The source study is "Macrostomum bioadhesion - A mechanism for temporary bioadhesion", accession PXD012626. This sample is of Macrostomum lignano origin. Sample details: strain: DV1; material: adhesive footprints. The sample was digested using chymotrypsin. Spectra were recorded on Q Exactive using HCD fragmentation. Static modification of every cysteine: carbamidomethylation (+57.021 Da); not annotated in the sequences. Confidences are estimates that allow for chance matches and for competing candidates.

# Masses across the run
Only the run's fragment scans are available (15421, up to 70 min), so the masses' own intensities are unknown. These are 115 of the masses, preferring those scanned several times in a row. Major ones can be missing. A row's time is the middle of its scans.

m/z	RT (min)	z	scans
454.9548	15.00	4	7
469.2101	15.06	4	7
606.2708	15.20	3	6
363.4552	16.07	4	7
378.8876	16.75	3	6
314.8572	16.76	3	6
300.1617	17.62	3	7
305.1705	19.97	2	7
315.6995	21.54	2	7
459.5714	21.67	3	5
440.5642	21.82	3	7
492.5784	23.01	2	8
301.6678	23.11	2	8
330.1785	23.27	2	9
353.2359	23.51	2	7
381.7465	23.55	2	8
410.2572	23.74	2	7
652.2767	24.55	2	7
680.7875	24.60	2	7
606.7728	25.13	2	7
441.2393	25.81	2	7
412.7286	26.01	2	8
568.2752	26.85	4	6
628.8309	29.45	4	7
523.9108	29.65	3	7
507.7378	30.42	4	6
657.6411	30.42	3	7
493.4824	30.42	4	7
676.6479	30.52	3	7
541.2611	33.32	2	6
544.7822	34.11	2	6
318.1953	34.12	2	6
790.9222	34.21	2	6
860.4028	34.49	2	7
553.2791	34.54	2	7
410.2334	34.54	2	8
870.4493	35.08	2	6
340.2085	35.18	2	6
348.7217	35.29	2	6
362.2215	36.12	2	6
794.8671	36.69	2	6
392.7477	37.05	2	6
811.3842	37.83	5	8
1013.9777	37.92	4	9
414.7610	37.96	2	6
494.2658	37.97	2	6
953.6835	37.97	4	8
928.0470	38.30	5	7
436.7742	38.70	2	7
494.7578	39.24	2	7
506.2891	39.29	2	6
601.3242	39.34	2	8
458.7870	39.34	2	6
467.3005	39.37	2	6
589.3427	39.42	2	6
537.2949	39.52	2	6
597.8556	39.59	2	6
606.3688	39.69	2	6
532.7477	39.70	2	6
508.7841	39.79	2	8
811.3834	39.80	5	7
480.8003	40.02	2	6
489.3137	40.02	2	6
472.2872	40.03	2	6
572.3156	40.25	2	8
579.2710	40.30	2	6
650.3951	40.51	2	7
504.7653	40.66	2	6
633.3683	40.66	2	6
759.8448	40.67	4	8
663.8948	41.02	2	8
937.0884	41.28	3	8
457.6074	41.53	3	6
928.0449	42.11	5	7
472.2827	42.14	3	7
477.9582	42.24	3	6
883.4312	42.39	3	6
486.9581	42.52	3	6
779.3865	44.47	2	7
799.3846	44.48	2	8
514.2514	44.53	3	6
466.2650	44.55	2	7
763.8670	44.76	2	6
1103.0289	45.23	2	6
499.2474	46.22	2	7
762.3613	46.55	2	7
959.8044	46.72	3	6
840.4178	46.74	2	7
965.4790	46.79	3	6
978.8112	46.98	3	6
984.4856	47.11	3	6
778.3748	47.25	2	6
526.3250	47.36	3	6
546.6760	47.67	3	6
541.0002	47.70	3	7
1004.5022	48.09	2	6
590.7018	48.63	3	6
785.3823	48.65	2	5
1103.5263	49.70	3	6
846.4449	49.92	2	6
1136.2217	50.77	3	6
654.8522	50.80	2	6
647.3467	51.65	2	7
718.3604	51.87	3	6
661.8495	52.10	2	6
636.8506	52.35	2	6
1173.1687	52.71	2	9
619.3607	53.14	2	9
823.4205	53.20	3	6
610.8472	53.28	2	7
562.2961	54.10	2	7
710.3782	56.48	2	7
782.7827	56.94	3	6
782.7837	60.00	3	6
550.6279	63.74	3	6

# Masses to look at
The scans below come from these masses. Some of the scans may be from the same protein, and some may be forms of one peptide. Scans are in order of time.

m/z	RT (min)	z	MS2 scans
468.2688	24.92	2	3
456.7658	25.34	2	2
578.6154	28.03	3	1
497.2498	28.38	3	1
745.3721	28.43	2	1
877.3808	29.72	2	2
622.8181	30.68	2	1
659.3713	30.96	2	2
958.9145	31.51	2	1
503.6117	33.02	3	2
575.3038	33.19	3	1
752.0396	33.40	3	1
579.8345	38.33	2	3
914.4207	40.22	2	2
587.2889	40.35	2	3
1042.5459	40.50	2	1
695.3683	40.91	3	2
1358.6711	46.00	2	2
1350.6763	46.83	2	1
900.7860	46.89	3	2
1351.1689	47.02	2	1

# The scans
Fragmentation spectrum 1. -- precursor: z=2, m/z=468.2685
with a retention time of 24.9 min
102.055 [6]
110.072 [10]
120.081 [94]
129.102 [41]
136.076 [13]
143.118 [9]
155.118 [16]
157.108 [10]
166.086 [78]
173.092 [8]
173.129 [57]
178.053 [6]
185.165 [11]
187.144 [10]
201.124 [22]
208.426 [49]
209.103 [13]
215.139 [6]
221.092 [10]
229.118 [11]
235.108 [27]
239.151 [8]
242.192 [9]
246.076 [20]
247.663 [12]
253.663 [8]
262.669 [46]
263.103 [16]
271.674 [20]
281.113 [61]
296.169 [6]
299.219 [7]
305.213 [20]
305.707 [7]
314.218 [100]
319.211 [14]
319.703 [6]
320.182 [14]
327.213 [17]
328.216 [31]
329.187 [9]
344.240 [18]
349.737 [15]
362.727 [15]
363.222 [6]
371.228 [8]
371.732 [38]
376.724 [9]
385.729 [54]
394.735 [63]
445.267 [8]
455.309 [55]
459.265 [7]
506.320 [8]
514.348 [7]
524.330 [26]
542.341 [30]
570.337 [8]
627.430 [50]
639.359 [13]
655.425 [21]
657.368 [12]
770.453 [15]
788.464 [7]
Peak annotations:
166.086: y1
281.113: y2
327.213: b3
455.309: b4
542.341: b5
271.674: b5 2+
655.425: b6
328.216: b6 2+
770.453: b7
385.729: b7 2+
263.103: y2-H2O
239.151: b2-NH3
524.330: b5-H2O
262.669: b5-H2O 2+
319.211: b6-H2O 2+
319.703: b6-NH3 2+
376.724: b7-H2O 2+
299.219: a3
514.348: a5
627.430: a6
459.265: prec-H2O 2+
173.129: int(SI-CO)
201.124: int(SI)
229.118: int(ID)
120.081: F immonium
Candidate peptides:
  RVAKSIDF | fairly confident, 85%
From: VWFD domain-containing protein (BOX15_Mlig008746g5, A0A267G4B8)

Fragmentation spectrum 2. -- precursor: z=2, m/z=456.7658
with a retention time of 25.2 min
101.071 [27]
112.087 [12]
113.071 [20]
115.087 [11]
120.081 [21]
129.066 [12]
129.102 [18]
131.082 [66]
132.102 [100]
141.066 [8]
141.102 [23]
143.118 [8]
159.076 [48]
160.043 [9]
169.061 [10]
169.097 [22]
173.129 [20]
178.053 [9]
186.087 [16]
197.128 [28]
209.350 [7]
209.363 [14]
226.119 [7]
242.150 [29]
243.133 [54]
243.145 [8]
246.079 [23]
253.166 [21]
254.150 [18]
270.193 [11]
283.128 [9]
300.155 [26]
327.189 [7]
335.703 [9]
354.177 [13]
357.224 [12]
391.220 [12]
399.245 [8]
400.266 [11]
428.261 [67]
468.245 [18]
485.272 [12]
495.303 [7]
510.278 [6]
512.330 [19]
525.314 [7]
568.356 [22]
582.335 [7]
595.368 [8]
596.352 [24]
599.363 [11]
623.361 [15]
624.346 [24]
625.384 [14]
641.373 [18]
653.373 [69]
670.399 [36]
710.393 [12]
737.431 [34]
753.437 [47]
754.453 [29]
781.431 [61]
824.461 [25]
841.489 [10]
Peak annotations:
132.102: y1
485.272: y5
641.373: y6
754.453: y7
841.489: y8
159.076: b2
428.261: b4
525.314: b5
596.352: b6
653.373: b7
327.189: b7 2+
781.431: b8
391.220: b8 2+
242.150: y2-H2O
243.133: y2-NH3
300.155: y3-NH3
468.245: y5-NH3
624.346: y6-NH3
737.431: y7-NH3
824.461: y8-NH3
141.066: b2-H2O
254.150: b3-H2O
131.082: a2
400.266: a4
568.356: a6
753.437: a8
129.066: int(AG)
141.102: int(PA-CO)
169.097: int(PA)
186.087: int(GQ)
226.119: int(PAG)
270.193: int(LR)
354.177: int(PAGQ)
357.224: int(SLR)
101.071: Q immonium
112.087: R-NH3 immonium
Candidate peptides:
  ASLRPAGQL | confident, 99%
From: VWFD domain-containing protein (BOX15_Mlig008746g5, A0A267G4B8)

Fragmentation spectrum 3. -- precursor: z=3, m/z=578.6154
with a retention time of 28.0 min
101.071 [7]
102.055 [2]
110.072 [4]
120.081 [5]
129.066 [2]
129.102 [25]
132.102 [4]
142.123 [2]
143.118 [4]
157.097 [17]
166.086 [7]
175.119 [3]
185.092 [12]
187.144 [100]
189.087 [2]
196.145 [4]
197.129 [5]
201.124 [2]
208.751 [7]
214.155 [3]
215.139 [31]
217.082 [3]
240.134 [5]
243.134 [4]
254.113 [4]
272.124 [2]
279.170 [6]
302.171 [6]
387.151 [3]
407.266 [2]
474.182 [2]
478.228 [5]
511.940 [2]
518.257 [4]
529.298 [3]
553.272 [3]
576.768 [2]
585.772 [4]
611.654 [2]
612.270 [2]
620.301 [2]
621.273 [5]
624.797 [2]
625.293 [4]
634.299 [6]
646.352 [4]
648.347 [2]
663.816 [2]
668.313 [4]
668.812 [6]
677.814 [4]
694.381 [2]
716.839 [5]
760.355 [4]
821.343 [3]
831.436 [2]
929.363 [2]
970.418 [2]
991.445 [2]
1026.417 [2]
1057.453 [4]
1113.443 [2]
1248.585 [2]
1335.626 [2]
Peak annotations:
166.086: y1
279.170: y2
407.266: y3
694.381: y6
831.436: y7
1248.585: y11
624.797: y11 2+
1335.626: y12
668.313: y12 2+
716.839: y13 2+
478.228: y13 3+
760.355: y14 2+
215.139: b2
302.171: b3
197.129: b2-H2O
187.144: a2
157.097: int(SP-CO)
185.092: int(SP)
201.124: int(LS)
254.113: int(SPS-H2O)
272.124: int(SPS)
387.151: int(PSSD)
474.182: int(PSSDS)
101.071: Q immonium
102.055: E immonium
110.072: H immonium
120.081: F immonium
668.812: y12 2+ isotope
Candidate peptides:
  TLSPSSDSQHGTEKIF | confident, 99%
From: VWFD domain-containing protein (BOX15_Mlig008746g5, A0A267G4B8)

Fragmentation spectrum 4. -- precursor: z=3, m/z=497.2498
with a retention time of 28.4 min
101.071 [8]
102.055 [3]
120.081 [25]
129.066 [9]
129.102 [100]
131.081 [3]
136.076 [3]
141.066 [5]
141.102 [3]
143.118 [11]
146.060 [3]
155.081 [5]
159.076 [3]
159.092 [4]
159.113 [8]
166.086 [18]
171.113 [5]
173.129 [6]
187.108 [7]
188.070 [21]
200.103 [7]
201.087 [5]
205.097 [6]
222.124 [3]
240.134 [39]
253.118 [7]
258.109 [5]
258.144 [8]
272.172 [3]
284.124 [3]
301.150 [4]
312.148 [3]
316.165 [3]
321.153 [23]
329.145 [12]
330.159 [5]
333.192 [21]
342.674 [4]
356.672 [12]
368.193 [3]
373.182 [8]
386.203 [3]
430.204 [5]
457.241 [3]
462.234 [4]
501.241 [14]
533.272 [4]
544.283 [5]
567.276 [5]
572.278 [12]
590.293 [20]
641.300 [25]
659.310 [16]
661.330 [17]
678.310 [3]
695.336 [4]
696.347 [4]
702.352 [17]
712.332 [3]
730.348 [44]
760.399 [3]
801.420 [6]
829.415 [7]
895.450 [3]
Peak annotations:
205.097: y1
333.192: y2
462.234: y3
533.272: y4
590.293: y5
661.330: y6
760.399: y7
373.182: b3
430.204: b4
501.241: b5
572.278: b6
659.310: b7
330.159: b7 2+
730.348: b8
829.415: b9
316.165: y2-NH3
641.300: b7-H2O
321.153: b7-H2O 2+
712.332: b8-H2O
356.672: b8-H2O 2+
544.283: a6
702.352: a8
801.420: a9
200.103: int(GAA)
240.134: int(SAV-H2O)
258.109: int(GAE)
258.144: int(SAV)
301.150: int(AASA)
329.145: int(AGAE)
386.203: int(GAEK)
102.055: E immonium
159.092: W immonium
Candidate peptides:
  RTDGAASAVAGAEKW | confident, 99%
From: VWFD domain-containing protein (BOX15_Mlig008746g5, A0A267G4B8)

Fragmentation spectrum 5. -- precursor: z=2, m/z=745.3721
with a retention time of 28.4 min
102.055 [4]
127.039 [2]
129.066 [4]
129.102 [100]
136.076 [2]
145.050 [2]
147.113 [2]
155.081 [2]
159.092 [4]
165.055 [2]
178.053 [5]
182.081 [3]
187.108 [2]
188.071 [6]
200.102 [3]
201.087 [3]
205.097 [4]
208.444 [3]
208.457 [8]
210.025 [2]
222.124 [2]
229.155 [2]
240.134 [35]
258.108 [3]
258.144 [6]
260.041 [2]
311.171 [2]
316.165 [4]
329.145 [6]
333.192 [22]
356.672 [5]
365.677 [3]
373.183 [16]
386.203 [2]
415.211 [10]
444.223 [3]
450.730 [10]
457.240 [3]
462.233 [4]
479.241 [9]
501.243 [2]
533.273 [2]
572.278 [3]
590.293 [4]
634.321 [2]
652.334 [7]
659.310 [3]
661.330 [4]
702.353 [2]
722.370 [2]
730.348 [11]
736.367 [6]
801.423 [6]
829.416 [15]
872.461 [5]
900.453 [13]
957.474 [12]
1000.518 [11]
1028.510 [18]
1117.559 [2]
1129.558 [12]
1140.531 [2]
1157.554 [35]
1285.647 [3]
Same neutral mass as scan 4, at another charge and at about the same time. Recurring here: scan 4's b8, b9, y1, y2, y3, y4, y5 and y6.
Peak annotations:
205.097: y1
333.192: y2
462.233: y3
533.273: y4
590.293: y5
661.330: y6
1117.559: y12
373.183: b3
501.243: b5
572.278: b6
659.310: b7
730.348: b8
365.677: b8 2+
829.416: b9
415.211: b9 2+
900.453: b10
450.730: b10 2+
957.474: b11
479.241: b11 2+
1028.510: b12
1157.554: b13
1285.647: b14
316.165: y2-NH3
444.223: y3-H2O
356.672: b8-H2O 2+
1140.531: b13-NH3
634.321: b14-H2O 2+
702.353: a8
801.423: a9
872.461: a10
1000.518: a12
1129.558: a13
736.367: prec-H2O 2+
129.066: int(GA)
200.102: int(GAA)
201.087: int(AE)
240.134: int(EK-H2O)
258.108: int(GAE)
258.144: int(EK)
329.145: int(AGAE)
386.203: int(GAEK)
102.055: E immonium
159.092: W immonium
Candidate peptides:
  RTDGAASAVAGAEKW | confident, 99%
From: VWFD domain-containing protein (BOX15_Mlig008746g5, A0A267G4B8)

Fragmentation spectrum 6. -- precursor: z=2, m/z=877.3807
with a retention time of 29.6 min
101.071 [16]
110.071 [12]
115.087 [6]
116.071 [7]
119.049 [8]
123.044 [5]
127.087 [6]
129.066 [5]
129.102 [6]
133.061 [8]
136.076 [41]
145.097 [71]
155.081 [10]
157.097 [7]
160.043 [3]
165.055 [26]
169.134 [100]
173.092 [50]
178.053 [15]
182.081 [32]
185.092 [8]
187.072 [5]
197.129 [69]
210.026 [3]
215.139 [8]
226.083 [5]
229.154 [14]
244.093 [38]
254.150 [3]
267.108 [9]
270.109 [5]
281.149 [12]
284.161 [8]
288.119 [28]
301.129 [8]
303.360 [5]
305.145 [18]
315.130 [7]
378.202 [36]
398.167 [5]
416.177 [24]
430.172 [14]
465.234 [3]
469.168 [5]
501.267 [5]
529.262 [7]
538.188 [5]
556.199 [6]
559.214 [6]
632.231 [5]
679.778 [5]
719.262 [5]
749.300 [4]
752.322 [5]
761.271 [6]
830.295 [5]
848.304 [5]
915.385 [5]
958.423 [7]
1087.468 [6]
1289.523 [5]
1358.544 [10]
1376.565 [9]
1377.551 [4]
Peak annotations:
182.081: y1
281.149: y2
378.202: y3
465.234: y4
173.092: b2
288.119: b3
416.177: b4
529.262: b5
958.423: b8
1087.468: b9
1289.523: b11
1376.565: b12
915.385: y8-H2O
155.081: b2-H2O
270.109: b3-H2O
398.167: b4-H2O
1358.544: b12-H2O
679.778: b12-H2O 2+
145.097: a2
501.267: a5
157.097: int(SP-CO)
169.134: int(PV-CO)
185.092: int(SP)
187.072: int(AD)
197.129: int(PV)
244.093: int(DQ)
267.108: int(HE)
284.161: int(SPV)
301.129: int(YH)
315.130: int(ADQ)
430.172: int(EYH)
469.168: int(HESD)
559.214: int(EYHE)
101.071: Q immonium
110.071: H immonium
136.076: Y immonium
Candidate peptides:
  TADQIEYHESDSPVY | confident, 99%
From: VWFD domain-containing protein (BOX15_Mlig008746g5, A0A267G4B8)

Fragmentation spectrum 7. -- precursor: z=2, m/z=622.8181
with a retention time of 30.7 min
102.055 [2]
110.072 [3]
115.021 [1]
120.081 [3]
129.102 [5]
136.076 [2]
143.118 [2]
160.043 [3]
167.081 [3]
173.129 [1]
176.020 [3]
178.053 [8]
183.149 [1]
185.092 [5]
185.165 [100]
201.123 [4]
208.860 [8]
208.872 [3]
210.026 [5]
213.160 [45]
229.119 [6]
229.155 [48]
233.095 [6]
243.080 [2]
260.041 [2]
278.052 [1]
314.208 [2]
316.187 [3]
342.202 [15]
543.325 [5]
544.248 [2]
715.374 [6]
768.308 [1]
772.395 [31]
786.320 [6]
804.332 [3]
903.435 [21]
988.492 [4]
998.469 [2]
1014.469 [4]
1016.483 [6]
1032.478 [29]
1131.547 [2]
Peak annotations:
229.155: y2
316.187: y3
543.325: y5
715.374: y7
772.395: y8
903.435: y9
1032.478: y10
1131.547: y11
213.160: b2
342.202: b3
1016.483: b10
1014.469: y10-H2O
998.469: b10-H2O
185.165: a2
314.208: a3
988.492: a10
167.081: int(SP-H2O)
185.092: int(SP)
201.123: int(VE-CO)
229.119: int(VE)
102.055: E immonium
Candidate peptides:
  LVEMGGDRASPL | confident, 99%
From: VWFD domain-containing protein (BOX15_Mlig008746g5, A0A267G4B8)

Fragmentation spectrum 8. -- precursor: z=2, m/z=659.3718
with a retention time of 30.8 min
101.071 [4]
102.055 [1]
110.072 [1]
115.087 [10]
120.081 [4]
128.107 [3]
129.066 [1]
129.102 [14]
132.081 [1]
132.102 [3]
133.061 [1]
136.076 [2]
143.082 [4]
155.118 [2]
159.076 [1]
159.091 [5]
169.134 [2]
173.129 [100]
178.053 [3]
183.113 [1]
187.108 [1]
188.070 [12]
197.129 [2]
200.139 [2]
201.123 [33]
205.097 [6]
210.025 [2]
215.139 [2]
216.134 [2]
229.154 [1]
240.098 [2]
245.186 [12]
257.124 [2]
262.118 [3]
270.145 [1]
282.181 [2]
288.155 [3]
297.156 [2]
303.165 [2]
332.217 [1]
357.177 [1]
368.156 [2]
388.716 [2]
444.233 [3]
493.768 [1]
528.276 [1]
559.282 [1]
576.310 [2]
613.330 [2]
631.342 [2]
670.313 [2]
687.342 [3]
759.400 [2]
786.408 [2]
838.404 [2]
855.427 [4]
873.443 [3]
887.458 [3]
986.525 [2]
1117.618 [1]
Peak annotations:
132.102: y1
245.186: y2
332.217: y3
1117.618: y10
201.123: b2
288.155: b3
631.342: b6
759.400: b7
887.458: b8
444.233: b8 2+
986.525: b9
493.768: b9 2+
183.113: b2-H2O
270.145: b3-H2O
357.177: b4-H2O
613.330: b6-H2O
528.276: b10-H2O 2+
173.129: a2
187.108: int(VS)
216.134: int(SK)
257.124: int(QQ)
303.165: int(SSK)
101.071: Q immonium
Candidate peptides:
  SISSKQQQVSLL | confident, 99%
From: a variant or close relative of VWFD domain-containing protein (BOX15_Mlig008746g5, A0A267G4B8)

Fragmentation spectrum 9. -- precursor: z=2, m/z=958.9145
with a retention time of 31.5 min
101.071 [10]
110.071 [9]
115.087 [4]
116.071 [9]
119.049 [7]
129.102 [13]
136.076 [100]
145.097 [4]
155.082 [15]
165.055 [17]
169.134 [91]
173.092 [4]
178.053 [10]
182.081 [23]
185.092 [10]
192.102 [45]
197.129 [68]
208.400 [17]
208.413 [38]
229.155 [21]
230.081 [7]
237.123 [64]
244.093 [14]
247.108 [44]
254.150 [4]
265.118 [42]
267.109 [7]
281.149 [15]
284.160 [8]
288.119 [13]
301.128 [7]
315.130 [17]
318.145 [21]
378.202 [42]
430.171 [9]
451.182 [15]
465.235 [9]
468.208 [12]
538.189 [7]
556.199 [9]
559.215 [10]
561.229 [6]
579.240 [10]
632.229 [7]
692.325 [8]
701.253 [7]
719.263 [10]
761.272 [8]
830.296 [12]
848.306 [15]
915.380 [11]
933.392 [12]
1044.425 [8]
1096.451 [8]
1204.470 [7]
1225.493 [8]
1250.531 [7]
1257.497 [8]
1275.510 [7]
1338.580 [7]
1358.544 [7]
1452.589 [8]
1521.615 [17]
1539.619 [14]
Compared with scan 6, the neutral mass is about 163.07 Da heavier. Shared peaks include scan 6's y1, y2, y3 and y4. Moved by the same mass: that scan's b3 to 451.182 (b4 here), b4 to 579.240 (b5 here), b5 to 692.325 (b6 here), b9 to 1250.531 (b10 here), b11 to 1452.589 (b12 here).
Peak annotations:
182.081: y1
281.149: y2
378.202: y3
465.235: y4
933.392: y8
1096.451: y9
1225.493: y10
1338.580: y11
265.118: b2
451.182: b4
579.240: b5
692.325: b6
1250.531: b10
1452.589: b12
1539.619: b13
915.380: y8-H2O
247.108: b2-H2O
318.145: b3-H2O
561.229: b5-H2O
1521.615: b13-H2O
237.123: a2
145.097: int(TA-CO)
155.082: int(TA-H2O)
169.134: int(PV-CO)
173.092: int(TA)
185.092: int(SP)
197.129: int(PV)
244.093: int(DQ)
267.109: int(HE)
284.160: int(SPV)
288.119: int(TAD)
301.128: int(YH)
315.130: int(ADQ)
430.171: int(EYH)
559.215: int(EYHE)
101.071: Q immonium
110.071: H immonium
136.076: Y immonium
Candidate peptides:
  YTADQIEYHESDSPVY | confident, 99%
From: VWFD domain-containing protein (BOX15_Mlig008746g5, A0A267G4B8)

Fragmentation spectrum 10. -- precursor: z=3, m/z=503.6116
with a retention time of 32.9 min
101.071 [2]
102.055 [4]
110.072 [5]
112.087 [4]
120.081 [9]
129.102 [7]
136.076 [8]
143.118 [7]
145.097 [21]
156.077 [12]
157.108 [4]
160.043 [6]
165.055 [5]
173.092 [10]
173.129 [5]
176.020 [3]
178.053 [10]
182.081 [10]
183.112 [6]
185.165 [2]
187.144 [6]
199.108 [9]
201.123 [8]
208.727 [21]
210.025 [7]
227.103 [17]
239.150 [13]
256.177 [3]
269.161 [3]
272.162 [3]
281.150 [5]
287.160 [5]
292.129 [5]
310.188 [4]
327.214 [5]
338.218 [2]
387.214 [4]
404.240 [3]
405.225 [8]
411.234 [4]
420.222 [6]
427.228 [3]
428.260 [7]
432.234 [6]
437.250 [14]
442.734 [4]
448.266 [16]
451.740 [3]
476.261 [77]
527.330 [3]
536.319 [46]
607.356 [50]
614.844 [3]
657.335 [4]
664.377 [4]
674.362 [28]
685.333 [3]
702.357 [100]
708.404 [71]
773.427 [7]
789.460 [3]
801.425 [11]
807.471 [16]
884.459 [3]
Peak annotations:
182.081: y1
281.150: y2
437.250: y3
536.319: y4
607.356: y5
708.404: y6
807.471: y7
404.240: y7 2+
405.225: b3
476.261: b4
287.160: b5 2+
702.357: b6
801.425: b7
451.740: b8 2+
614.844: b11 2+
664.377: b12 2+
420.222: y3-NH3
789.460: y7-H2O
387.214: b3-H2O
685.333: b6-NH3
884.459: b8-H2O
442.734: b8-H2O 2+
448.266: a4
674.362: a6
773.427: a7
145.097: int(TA-CO)
173.092: int(TA)
173.129: int(VT-CO)
183.112: int(VT-H2O)
199.108: int(PE-CO)
201.123: int(VT)
227.103: int(PE)
256.177: int(VR)
272.162: int(VTA)
327.214: int(AVR)
428.260: int(TAVR)
102.055: E immonium
112.087: R-NH3 immonium
120.081: F immonium
136.076: Y immonium
Candidate peptides:
  RFTAPEVTAVRVY | confident, 99%
From: SCO-spondin (BOX15_Mlig000138g1, A0A267FNX5)

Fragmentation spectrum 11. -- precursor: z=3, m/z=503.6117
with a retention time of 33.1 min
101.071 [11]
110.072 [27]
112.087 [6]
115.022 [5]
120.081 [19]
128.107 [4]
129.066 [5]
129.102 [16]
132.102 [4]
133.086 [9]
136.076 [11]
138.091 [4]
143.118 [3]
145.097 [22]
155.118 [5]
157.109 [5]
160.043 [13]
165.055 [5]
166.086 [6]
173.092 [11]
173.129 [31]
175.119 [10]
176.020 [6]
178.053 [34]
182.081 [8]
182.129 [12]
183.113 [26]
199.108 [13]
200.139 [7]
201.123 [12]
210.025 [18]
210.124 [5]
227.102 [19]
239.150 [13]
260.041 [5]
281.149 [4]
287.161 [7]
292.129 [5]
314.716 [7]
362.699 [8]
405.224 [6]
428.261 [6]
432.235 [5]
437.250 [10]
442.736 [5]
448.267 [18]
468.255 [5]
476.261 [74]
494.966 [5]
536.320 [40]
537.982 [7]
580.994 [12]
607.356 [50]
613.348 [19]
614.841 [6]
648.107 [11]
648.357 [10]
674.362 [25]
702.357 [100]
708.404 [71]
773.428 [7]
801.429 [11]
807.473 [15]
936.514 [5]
Same precursor as scan 10 and at about the same time. Recurring here: scan 10's b11 2+, y1, y2, y3, y4, y5, y6 and y7.
Peak annotations:
182.081: y1
281.149: y2
437.250: y3
536.320: y4
607.356: y5
708.404: y6
807.473: y7
936.514: y8
405.224: b3
476.261: b4
287.161: b5 2+
702.357: b6
801.429: b7
614.841: b11 2+
442.736: b8-H2O 2+
448.267: a4
674.362: a6
773.428: a7
145.097: int(TA-CO)
173.092: int(TA)
173.129: int(VT-CO)
183.113: int(VT-H2O)
199.108: int(PE-CO)
201.123: int(VT)
227.102: int(PE)
428.261: int(TAVR)
112.087: R-NH3 immonium
120.081: F immonium
136.076: Y immonium
Candidate peptides:
  RFTAPEVTAVRVY | confident, 99%
From: SCO-spondin (BOX15_Mlig000138g1, A0A267FNX5)

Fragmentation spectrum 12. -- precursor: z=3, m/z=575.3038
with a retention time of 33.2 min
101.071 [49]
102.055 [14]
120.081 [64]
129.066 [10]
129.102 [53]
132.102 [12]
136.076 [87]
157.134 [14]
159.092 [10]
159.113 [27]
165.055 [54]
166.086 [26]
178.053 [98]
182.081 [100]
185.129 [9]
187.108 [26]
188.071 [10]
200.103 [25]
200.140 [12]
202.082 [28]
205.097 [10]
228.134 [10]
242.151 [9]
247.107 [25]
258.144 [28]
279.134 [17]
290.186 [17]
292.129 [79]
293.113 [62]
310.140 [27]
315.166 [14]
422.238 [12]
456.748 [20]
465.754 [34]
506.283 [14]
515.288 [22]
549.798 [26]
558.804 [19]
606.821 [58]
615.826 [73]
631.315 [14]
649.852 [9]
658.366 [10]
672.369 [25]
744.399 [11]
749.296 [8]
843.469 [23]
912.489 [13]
Peak annotations:
182.081: y1
310.140: y2
631.315: b6
744.399: b7
843.469: b8
422.238: b8 2+
465.754: b9 2+
515.288: b10 2+
558.804: b11 2+
615.826: b12 2+
672.369: b13 2+
292.129: y2-H2O
293.113: y2-NH3
912.489: b9-H2O
456.748: b9-H2O 2+
506.283: b10-H2O 2+
549.798: b11-H2O 2+
606.821: b12-H2O 2+
157.134: int(LA-CO)
159.113: int(VS-CO)
185.129: int(LA)
187.108: int(VS)
200.103: int(AQ)
200.140: int(NL-CO)
202.082: int(SN)
228.134: int(NL)
315.166: int(SNL)
101.071: Q immonium
136.076: Y immonium
Candidate peptides:
  KGRSSDLVSVSNLAQY | confident, 99%
From: VWFD domain-containing protein (BOX15_Mlig008746g5, A0A267G4B8)

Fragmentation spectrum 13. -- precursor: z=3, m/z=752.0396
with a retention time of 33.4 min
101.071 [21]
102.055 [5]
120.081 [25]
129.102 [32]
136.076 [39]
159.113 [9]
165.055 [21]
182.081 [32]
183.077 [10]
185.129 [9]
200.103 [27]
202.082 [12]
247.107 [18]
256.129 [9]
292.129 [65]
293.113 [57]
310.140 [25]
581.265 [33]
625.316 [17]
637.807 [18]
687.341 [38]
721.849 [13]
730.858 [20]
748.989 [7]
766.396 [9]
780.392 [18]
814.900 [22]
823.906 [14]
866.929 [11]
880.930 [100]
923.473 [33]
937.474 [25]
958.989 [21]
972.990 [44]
Peak annotations:
182.081: y1
310.140: y2
581.265: b11 2+
637.807: b12 2+
687.341: b13 2+
730.858: b14 2+
780.392: b15 2+
823.906: b16 2+
880.930: b17 2+
937.474: b18 2+
972.990: b19 2+
292.129: y2-H2O
293.113: y2-NH3
721.849: b14-H2O 2+
814.900: b16-H2O 2+
185.129: int(LA)
200.103: int(AQ)
202.082: int(SN)
101.071: Q immonium
102.055: E immonium
136.076: Y immonium
Candidate peptides:
  RSASQEGRSSDLVSVSNLAQY | confident, 99%
From: a variant or close relative of VWFD domain-containing protein (BOX15_Mlig008746g5, A0A267G4B8)

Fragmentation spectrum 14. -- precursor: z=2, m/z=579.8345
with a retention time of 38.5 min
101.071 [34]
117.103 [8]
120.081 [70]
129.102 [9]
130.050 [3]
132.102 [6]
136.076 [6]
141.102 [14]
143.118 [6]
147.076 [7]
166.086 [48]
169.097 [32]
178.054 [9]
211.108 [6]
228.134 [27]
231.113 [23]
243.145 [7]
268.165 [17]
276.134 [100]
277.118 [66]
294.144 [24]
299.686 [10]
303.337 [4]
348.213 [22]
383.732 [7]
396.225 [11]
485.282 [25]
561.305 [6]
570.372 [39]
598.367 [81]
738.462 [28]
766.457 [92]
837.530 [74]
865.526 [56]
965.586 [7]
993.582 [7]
Peak annotations:
166.086: y1
294.144: y2
561.305: y5
485.282: b4
598.367: b5
299.686: b5 2+
348.213: b6 2+
766.457: b7
383.732: b7 2+
865.526: b8
993.582: b9
276.134: y2-H2O
277.118: y2-NH3
570.372: a5
738.462: a7
837.530: a8
965.586: a9
141.102: int(PA-CO)
169.097: int(PA)
228.134: int(VQ)
268.165: int(PAV)
396.225: int(PAVQ)
101.071: Q immonium
120.081: F immonium
Candidate peptides:
  RSIQLPAVQF | confident, 98%
From: a variant or close relative of VWFD domain-containing protein (BOX15_Mlig008746g5, A0A267G4B8)

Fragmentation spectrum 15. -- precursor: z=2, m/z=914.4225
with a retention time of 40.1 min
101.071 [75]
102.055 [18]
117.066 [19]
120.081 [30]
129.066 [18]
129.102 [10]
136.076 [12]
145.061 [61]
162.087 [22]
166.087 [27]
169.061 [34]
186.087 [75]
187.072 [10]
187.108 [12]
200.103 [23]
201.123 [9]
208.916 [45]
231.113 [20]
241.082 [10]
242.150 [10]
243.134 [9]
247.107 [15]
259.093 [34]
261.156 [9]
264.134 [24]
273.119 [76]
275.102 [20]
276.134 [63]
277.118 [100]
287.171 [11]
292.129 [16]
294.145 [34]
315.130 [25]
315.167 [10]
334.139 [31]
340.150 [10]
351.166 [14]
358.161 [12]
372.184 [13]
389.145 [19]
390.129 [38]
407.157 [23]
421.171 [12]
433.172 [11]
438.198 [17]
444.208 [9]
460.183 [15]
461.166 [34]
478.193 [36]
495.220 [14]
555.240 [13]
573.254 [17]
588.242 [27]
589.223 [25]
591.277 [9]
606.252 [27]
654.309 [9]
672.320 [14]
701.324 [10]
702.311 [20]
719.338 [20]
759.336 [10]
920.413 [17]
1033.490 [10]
Peak annotations:
166.087: y1
294.145: y2
351.166: y3
438.198: y4
292.129: b2
407.157: b3
478.193: b4
606.252: b5
719.338: b6
920.413: b9
1033.490: b10
276.134: y2-H2O
277.118: y2-NH3
334.139: y3-NH3
421.171: y4-NH3
275.102: b2-NH3
389.145: b3-H2O
390.129: b3-NH3
460.183: b4-H2O
461.166: b4-NH3
588.242: b5-H2O
589.223: b5-NH3
701.324: b6-H2O
702.311: b6-NH3
759.336: b7-NH3
101.071: a1
264.134: a2
117.066: int(GS-CO)
145.061: int(GS)
186.087: int(GQ)
187.072: int(DA)
187.108: int(VS)
200.103: int(AQ)
241.082: int(EE-H2O)
242.150: int(QI)
243.134: int(IE)
259.093: int(EE)
273.119: int(SGQ)
315.130: int(DAQ)
315.167: int(IGSG)
340.150: int(EEV-H2O)
358.161: int(EEV)
102.055: E immonium
120.081: F immonium
136.076: Y immonium
Candidate peptides:
  QYDAQIGSGIEEVSGQF | confident, 99%
From: VWFD domain-containing protein (BOX15_Mlig008746g5, A0A267G4B8)

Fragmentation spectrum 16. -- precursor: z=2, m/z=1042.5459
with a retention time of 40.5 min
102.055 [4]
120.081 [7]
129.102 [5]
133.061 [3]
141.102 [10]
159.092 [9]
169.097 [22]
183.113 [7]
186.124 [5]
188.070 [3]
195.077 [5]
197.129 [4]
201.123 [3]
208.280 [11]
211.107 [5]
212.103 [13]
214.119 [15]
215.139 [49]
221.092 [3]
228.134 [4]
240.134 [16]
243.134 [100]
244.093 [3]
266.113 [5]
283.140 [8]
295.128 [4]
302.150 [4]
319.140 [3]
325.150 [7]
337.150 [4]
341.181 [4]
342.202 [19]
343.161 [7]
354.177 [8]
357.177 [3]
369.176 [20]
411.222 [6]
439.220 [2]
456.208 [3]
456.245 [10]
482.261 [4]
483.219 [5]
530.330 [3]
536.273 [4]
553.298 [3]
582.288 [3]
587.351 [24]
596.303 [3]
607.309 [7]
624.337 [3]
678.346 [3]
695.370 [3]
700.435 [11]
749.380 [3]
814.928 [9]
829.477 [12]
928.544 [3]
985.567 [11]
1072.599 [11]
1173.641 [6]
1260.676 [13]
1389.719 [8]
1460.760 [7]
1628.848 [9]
Peak annotations:
530.330: y4
587.351: y5
700.435: y6
829.477: y7
928.544: y8
985.567: y9
1072.599: y10
1173.641: y11
1260.676: y12
1389.719: y13
1460.760: y14
1628.848: y16
814.928: y16 2+
243.134: b2
342.202: b3
456.245: b4
553.298: b5
624.337: b6
695.370: b7
439.220: b4-NH3
536.273: b5-NH3
607.309: b6-NH3
678.346: b7-NH3
215.139: a2
141.102: int(PA-CO)
169.097: int(PA)
186.124: int(VN-CO)
212.103: int(NP)
214.119: int(VN)
240.134: int(PAA)
283.140: int(NPA)
325.150: int(EVN-H2O)
343.161: int(EVN)
354.177: int(NPAA)
369.176: int(PAAE)
456.208: int(PAAES)
102.055: E immonium
Candidate peptides:
  IEVNPAAESTSGVEIGRIEL | confident, 99%
From: SCO-spondin (BOX15_Mlig000138g1, A0A267FNX5)

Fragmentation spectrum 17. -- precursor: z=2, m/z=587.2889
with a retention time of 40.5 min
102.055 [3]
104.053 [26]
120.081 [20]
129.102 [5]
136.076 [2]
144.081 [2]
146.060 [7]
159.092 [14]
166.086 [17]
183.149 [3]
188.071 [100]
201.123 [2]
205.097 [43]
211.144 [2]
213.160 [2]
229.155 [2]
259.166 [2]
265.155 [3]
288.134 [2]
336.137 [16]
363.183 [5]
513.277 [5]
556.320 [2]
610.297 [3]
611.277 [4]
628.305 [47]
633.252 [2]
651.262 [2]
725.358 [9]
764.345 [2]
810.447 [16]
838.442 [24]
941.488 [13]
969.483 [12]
Peak annotations:
205.097: y1
336.137: y2
513.277: b4
628.305: b5
725.358: b6
363.183: b6 2+
838.442: b7
969.483: b8
610.297: b5-H2O
611.277: b5-NH3
810.447: a7
941.488: a8
183.149: int(PL-CO)
211.144: int(PL)
102.055: E immonium
104.053: M immonium
159.092: W immonium
Candidate peptides:
  RNLEDPLMW | fairly confident, 95%
From: VWFD domain-containing protein (BOX15_Mlig008746g5, A0A267G4B8)

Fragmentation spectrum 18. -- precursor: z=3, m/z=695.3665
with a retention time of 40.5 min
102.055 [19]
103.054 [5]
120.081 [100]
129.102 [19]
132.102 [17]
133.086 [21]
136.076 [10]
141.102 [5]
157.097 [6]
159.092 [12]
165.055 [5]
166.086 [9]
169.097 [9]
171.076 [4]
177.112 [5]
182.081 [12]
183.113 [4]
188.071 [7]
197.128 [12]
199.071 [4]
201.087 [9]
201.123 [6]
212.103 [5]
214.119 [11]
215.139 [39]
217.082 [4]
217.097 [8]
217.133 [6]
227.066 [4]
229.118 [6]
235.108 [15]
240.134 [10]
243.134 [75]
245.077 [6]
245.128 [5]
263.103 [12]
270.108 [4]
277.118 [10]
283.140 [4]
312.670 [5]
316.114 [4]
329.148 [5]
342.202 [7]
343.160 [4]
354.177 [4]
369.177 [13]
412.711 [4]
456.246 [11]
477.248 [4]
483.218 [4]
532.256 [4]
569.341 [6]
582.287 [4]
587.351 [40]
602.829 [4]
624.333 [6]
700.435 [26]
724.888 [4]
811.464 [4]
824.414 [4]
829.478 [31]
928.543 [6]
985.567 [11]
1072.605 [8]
The same neutral mass as scan 16, in a different charge state and at about the same time. Recurring here: scan 16's b4, b6, y5, y6, y7, y8, y9 and y10.
Peak annotations:
132.102: y1
587.351: y5
700.435: y6
829.478: y7
928.543: y8
985.567: y9
1072.605: y10
243.134: b2
342.202: b3
456.246: b4
624.333: b6
824.414: b8
569.341: y5-H2O
811.464: y7-H2O
215.139: a2
240.134: int(PAA)
283.140: int(NPA)
343.160: int(EVN)
354.177: int(NPAA)
369.177: int(PAAE)
102.055: E immonium
Candidate peptides:
  IEVNPAAESTSGVEIGRIEL | confident, 99%
From: SCO-spondin (BOX15_Mlig000138g1, A0A267FNX5)

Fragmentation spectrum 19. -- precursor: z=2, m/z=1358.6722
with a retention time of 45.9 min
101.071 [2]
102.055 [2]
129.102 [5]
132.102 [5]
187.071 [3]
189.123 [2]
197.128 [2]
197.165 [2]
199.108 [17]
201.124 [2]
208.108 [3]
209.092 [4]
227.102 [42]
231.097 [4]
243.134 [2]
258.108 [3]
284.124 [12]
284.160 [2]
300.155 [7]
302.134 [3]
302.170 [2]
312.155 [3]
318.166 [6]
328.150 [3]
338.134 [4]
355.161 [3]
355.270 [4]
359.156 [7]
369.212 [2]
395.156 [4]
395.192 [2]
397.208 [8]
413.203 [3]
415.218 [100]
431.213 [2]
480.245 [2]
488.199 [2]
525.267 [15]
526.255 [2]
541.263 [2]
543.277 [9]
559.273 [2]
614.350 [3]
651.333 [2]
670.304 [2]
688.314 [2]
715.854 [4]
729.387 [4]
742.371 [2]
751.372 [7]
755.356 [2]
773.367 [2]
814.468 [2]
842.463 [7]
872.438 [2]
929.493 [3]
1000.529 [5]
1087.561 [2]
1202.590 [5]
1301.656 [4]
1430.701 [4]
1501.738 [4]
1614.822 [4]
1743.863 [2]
Peak annotations:
132.102: y1
189.123: y2
318.166: y3
415.218: y4
543.277: y5
773.367: y7
355.270: b3
614.350: b6
842.463: b8
929.493: b9
1000.529: b10
1087.561: b11
1202.590: b12
1301.656: b13
651.333: b13 2+
1430.701: b14
715.854: b14 2+
1501.738: b15
751.372: b15 2+
1614.822: b16
1743.863: b17
872.438: b17 2+
300.155: y3-H2O
397.208: y4-H2O
525.267: y5-H2O
526.255: y5-NH3
755.356: y7-H2O
742.371: b15-H2O 2+
814.468: a8
187.071: int(EG)
199.108: int(PE-CO)
201.124: int(IS)
209.092: int(PE-H2O)
227.102: int(PE)
231.097: int(TE)
243.134: int(LE)
258.108: int(EQ)
284.124: int(PEG)
284.160: int(SLT-H2O)
302.134: int(SDV)
302.170: int(SLT)
355.161: int(EQP)
359.156: int(TEQ)
431.213: int(ESLT)
101.071: Q immonium
102.055: E immonium
Candidate peptides:
  KLIGSDDISASDVEALESLTEQPEGL | confident, 99%
From: VWFD domain-containing protein (BOX15_Mlig008746g5, A0A267G4B8)

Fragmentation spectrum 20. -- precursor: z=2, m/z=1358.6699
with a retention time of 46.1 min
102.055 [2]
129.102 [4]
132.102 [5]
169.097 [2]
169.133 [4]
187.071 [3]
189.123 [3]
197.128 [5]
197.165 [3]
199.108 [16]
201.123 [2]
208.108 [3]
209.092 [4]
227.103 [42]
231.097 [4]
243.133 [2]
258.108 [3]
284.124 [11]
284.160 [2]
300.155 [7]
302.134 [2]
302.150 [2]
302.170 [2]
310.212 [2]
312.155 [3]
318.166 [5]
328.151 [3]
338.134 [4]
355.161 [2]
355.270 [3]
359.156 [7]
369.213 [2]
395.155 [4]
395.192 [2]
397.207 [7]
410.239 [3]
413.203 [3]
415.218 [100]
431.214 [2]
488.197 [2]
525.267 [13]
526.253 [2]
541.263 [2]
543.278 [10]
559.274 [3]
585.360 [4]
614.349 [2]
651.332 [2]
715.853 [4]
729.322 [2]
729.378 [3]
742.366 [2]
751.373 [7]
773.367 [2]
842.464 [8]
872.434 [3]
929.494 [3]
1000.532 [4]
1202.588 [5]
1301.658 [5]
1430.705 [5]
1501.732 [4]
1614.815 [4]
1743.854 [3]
The same precursor as scan 19 and at about the same time. Recurring here: scan 19's b17, b17 2+, y1, y2, y3, y4, y5 and y7.
Peak annotations:
132.102: y1
189.123: y2
318.166: y3
415.218: y4
543.278: y5
773.367: y7
355.270: b3
614.349: b6
729.378: b7
842.464: b8
929.494: b9
1000.532: b10
1202.588: b12
1301.658: b13
651.332: b13 2+
1430.705: b14
715.853: b14 2+
1501.732: b15
751.373: b15 2+
1614.815: b16
1743.854: b17
872.434: b17 2+
300.155: y3-H2O
397.207: y4-H2O
525.267: y5-H2O
526.253: y5-NH3
742.366: b15-H2O 2+
187.071: int(EG)
199.108: int(PE-CO)
201.123: int(IS)
209.092: int(PE-H2O)
227.103: int(PE)
231.097: int(TE)
243.133: int(LE)
258.108: int(EQ)
284.124: int(PEG)
284.160: int(SLT-H2O)
302.134: int(SDV)
302.170: int(SLT)
355.161: int(EQP)
359.156: int(TEQ)
431.214: int(ESLT)
102.055: E immonium
Candidate peptides:
  KLIGSDDISASDVEALESLTEQPEGL | confident, 99%
From: VWFD domain-containing protein (BOX15_Mlig008746g5, A0A267G4B8)

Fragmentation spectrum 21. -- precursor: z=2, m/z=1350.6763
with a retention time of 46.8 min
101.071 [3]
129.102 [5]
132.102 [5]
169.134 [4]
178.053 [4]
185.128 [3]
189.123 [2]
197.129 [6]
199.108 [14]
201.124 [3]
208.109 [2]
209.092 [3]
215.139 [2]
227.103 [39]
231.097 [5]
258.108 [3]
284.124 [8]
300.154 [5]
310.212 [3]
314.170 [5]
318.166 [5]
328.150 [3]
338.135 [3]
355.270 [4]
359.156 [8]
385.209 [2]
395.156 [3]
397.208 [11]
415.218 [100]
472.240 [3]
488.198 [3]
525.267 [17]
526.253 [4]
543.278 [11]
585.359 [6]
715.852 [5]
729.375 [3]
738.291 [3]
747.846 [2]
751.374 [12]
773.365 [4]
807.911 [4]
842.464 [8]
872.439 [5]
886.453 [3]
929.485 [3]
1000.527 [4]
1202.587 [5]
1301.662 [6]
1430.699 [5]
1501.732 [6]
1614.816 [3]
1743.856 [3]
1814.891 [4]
Peak annotations:
132.102: y1
189.123: y2
318.166: y3
415.218: y4
543.278: y5
773.365: y7
886.453: y8
355.270: b3
729.375: b7
842.464: b8
929.485: b9
1000.527: b10
1202.587: b12
1301.662: b13
1430.699: b14
715.852: b14 2+
1501.732: b15
751.374: b15 2+
1614.816: b16
807.911: b16 2+
1743.856: b17
872.439: b17 2+
1814.891: b18
300.154: y3-H2O
397.208: y4-H2O
525.267: y5-H2O
526.253: y5-NH3
185.128: int(AL)
197.129: int(LT-H2O)
199.108: int(PE-CO)
201.124: int(IS)
209.092: int(PE-H2O)
215.139: int(LT)
227.103: int(PE)
231.097: int(TE)
258.108: int(EQ)
284.124: int(PEG)
314.170: int(EAL)
359.156: int(TEQ)
385.209: int(ALEA)
472.240: int(LTEQ)
101.071: Q immonium
Candidate peptides:
  KLIGSDDISASDVEALEALTEQPEGL | confident, 99%
From: a variant or close relative of VWFD domain-containing protein (BOX15_Mlig008746g5, A0A267G4B8)

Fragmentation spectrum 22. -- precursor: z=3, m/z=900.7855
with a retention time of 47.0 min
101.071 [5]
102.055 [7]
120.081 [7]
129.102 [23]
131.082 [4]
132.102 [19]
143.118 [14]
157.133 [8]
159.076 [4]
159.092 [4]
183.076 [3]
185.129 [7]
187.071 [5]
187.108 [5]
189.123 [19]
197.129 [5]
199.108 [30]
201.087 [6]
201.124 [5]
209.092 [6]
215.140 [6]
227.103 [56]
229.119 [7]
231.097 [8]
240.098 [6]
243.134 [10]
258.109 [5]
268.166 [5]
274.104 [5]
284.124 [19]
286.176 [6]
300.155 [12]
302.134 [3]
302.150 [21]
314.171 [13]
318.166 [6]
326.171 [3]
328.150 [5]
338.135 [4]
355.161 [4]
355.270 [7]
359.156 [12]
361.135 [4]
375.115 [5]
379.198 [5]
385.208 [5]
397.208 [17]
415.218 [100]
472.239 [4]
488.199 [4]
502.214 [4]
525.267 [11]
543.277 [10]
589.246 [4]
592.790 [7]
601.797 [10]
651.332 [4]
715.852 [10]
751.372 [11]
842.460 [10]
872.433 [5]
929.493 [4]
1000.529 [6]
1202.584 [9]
The same neutral mass as scan 21, in a different charge state and at about the same time. The peaks in common include that scan's b14 2+, b15 2+, b17 2+, y1, y2, y3, y4 and y5.
Peak annotations:
132.102: y1
189.123: y2
318.166: y3
415.218: y4
543.277: y5
355.270: b3
842.460: b8
929.493: b9
1000.529: b10
1202.584: b12
601.797: b12 2+
651.332: b13 2+
715.852: b14 2+
751.372: b15 2+
872.433: b17 2+
300.155: y3-H2O
397.208: y4-H2O
525.267: y5-H2O
592.790: b12-H2O 2+
131.082: int(SA-CO)
157.133: int(AL-CO)
159.076: int(SA)
183.076: int(EA-H2O)
185.129: int(AL)
187.071: int(EG)
197.129: int(LT-H2O)
199.108: int(PE-CO)
201.087: int(EA)
201.124: int(IS)
209.092: int(PE-H2O)
215.140: int(LT)
227.103: int(PE)
229.119: int(DI)
231.097: int(TE)
240.098: int(EQ-H2O)
243.134: int(LE)
258.109: int(EQ)
268.166: int(ALT-H2O)
274.104: int(ASD)
284.124: int(PEG)
286.176: int(ALT)
302.134: int(SDV)
314.171: int(EAL)
355.161: int(EQP)
359.156: int(TEQ)
361.135: int(SASD)
375.115: int(GSDD)
385.208: int(ALEA)
472.239: int(LTEQ)
101.071: Q immonium
102.055: E immonium
Candidate peptides:
  KLIGSDDISASDVEALEALTEQPEGL | confident, 99%
From: a variant or close relative of VWFD domain-containing protein (BOX15_Mlig008746g5, A0A267G4B8)

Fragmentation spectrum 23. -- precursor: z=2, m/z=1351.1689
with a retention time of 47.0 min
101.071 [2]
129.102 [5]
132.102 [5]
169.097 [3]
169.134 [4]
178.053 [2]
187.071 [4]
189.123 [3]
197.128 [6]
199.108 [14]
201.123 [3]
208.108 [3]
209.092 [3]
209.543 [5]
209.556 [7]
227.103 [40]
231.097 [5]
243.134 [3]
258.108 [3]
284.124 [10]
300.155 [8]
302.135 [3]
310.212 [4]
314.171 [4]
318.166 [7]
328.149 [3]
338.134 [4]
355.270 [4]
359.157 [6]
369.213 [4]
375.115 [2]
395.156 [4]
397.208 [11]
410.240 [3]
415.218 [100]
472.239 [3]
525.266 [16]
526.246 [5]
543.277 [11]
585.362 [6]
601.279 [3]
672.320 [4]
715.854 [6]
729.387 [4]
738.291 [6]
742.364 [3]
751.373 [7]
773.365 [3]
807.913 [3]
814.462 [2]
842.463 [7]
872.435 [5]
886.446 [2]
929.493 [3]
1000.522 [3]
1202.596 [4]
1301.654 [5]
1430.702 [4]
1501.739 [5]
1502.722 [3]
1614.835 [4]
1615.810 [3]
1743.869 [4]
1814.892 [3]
Peak annotations:
132.102: y1
189.123: y2
318.166: y3
415.218: y4
543.277: y5
672.320: y6
773.365: y7
886.446: y8
355.270: b3
842.463: b8
929.493: b9
1000.522: b10
1202.596: b12
1301.654: b13
1430.702: b14
715.854: b14 2+
1501.739: b15
751.373: b15 2+
1614.835: b16
807.913: b16 2+
1743.869: b17
872.435: b17 2+
1814.892: b18
300.155: y3-H2O
397.208: y4-H2O
525.266: y5-H2O
526.246: y5-NH3
742.364: b15-H2O 2+
814.462: a8
187.071: int(EG)
199.108: int(PE-CO)
201.123: int(IS)
209.092: int(PE-H2O)
227.103: int(PE)
231.097: int(TE)
243.134: int(LE)
258.108: int(EQ)
284.124: int(PEG)
302.135: int(SDV)
314.171: int(EAL)
359.157: int(TEQ)
375.115: int(GSDD)
472.239: int(LTEQ)
101.071: Q immonium
Candidate peptides:
  KLIGSDDISASDVEALEALTEQPEGL as its M+1 isotope | fairly confident, 90%
From: a variant or close relative of VWFD domain-containing protein (BOX15_Mlig008746g5, A0A267G4B8)

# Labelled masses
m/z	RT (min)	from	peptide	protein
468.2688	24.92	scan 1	RVAKSIDF	VWFD domain-containing protein (A0A267G4B8)
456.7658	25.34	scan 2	ASLRPAGQL	VWFD domain-containing protein (A0A267G4B8)
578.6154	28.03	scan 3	TLSPSSDSQHGTEKIF	VWFD domain-containing protein (A0A267G4B8)
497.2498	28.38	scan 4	RTDGAASAVAGAEKW	VWFD domain-containing protein (A0A267G4B8)
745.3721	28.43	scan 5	RTDGAASAVAGAEKW	VWFD domain-containing protein (A0A267G4B8)
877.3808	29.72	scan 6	TADQIEYHESDSPVY	VWFD domain-containing protein (A0A267G4B8)
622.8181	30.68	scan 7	LVEMGGDRASPL	VWFD domain-containing protein (A0A267G4B8)
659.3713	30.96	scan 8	SISSKQQQVSLL	a variant or close relative of VWFD domain-containing protein (A0A267G4B8)
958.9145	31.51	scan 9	YTADQIEYHESDSPVY	VWFD domain-containing protein (A0A267G4B8)
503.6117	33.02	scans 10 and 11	RFTAPEVTAVRVY	SCO-spondin (A0A267FNX5)
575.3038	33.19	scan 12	KGRSSDLVSVSNLAQY	VWFD domain-containing protein (A0A267G4B8)
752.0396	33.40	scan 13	RSASQEGRSSDLVSVSNLAQY	a variant or close relative of VWFD domain-containing protein (A0A267G4B8)
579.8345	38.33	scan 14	RSIQLPAVQF	a variant or close relative of VWFD domain-containing protein (A0A267G4B8)
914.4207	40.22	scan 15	QYDAQIGSGIEEVSGQF	VWFD domain-containing protein (A0A267G4B8)
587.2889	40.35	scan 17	RNLEDPLMW	VWFD domain-containing protein (A0A267G4B8)
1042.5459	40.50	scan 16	IEVNPAAESTSGVEIGRIEL	SCO-spondin (A0A267FNX5)
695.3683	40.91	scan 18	IEVNPAAESTSGVEIGRIEL	SCO-spondin (A0A267FNX5)
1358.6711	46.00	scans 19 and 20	KLIGSDDISASDVEALESLTEQPEGL	VWFD domain-containing protein (A0A267G4B8)
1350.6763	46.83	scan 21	KLIGSDDISASDVEALEALTEQPEGL	a variant or close relative of VWFD domain-containing protein (A0A267G4B8)
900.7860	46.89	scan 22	KLIGSDDISASDVEALEALTEQPEGL	a variant or close relative of VWFD domain-containing protein (A0A267G4B8)
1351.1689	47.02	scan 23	KLIGSDDISASDVEALEALTEQPEGL as its M+1 isotope	a variant or close relative of VWFD domain-containing protein (A0A267G4B8)

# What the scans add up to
- Scans 1, 2, 3, 4, 5, 6, 7, 8, 9, 12, 13, 14, 15, 17, 19, 20, 21, 22 and 23: 15 peptides of VWFD domain-containing protein (BOX15_Mlig008746g5, A0A267G4B8) or of its close relatives.
- Scans 10, 11, 16 and 18: 2 peptides of SCO-spondin (BOX15_Mlig000138g1, A0A267FNX5). These scans cover residues 2641-2660 and 3375-3387 of its 5093 residues.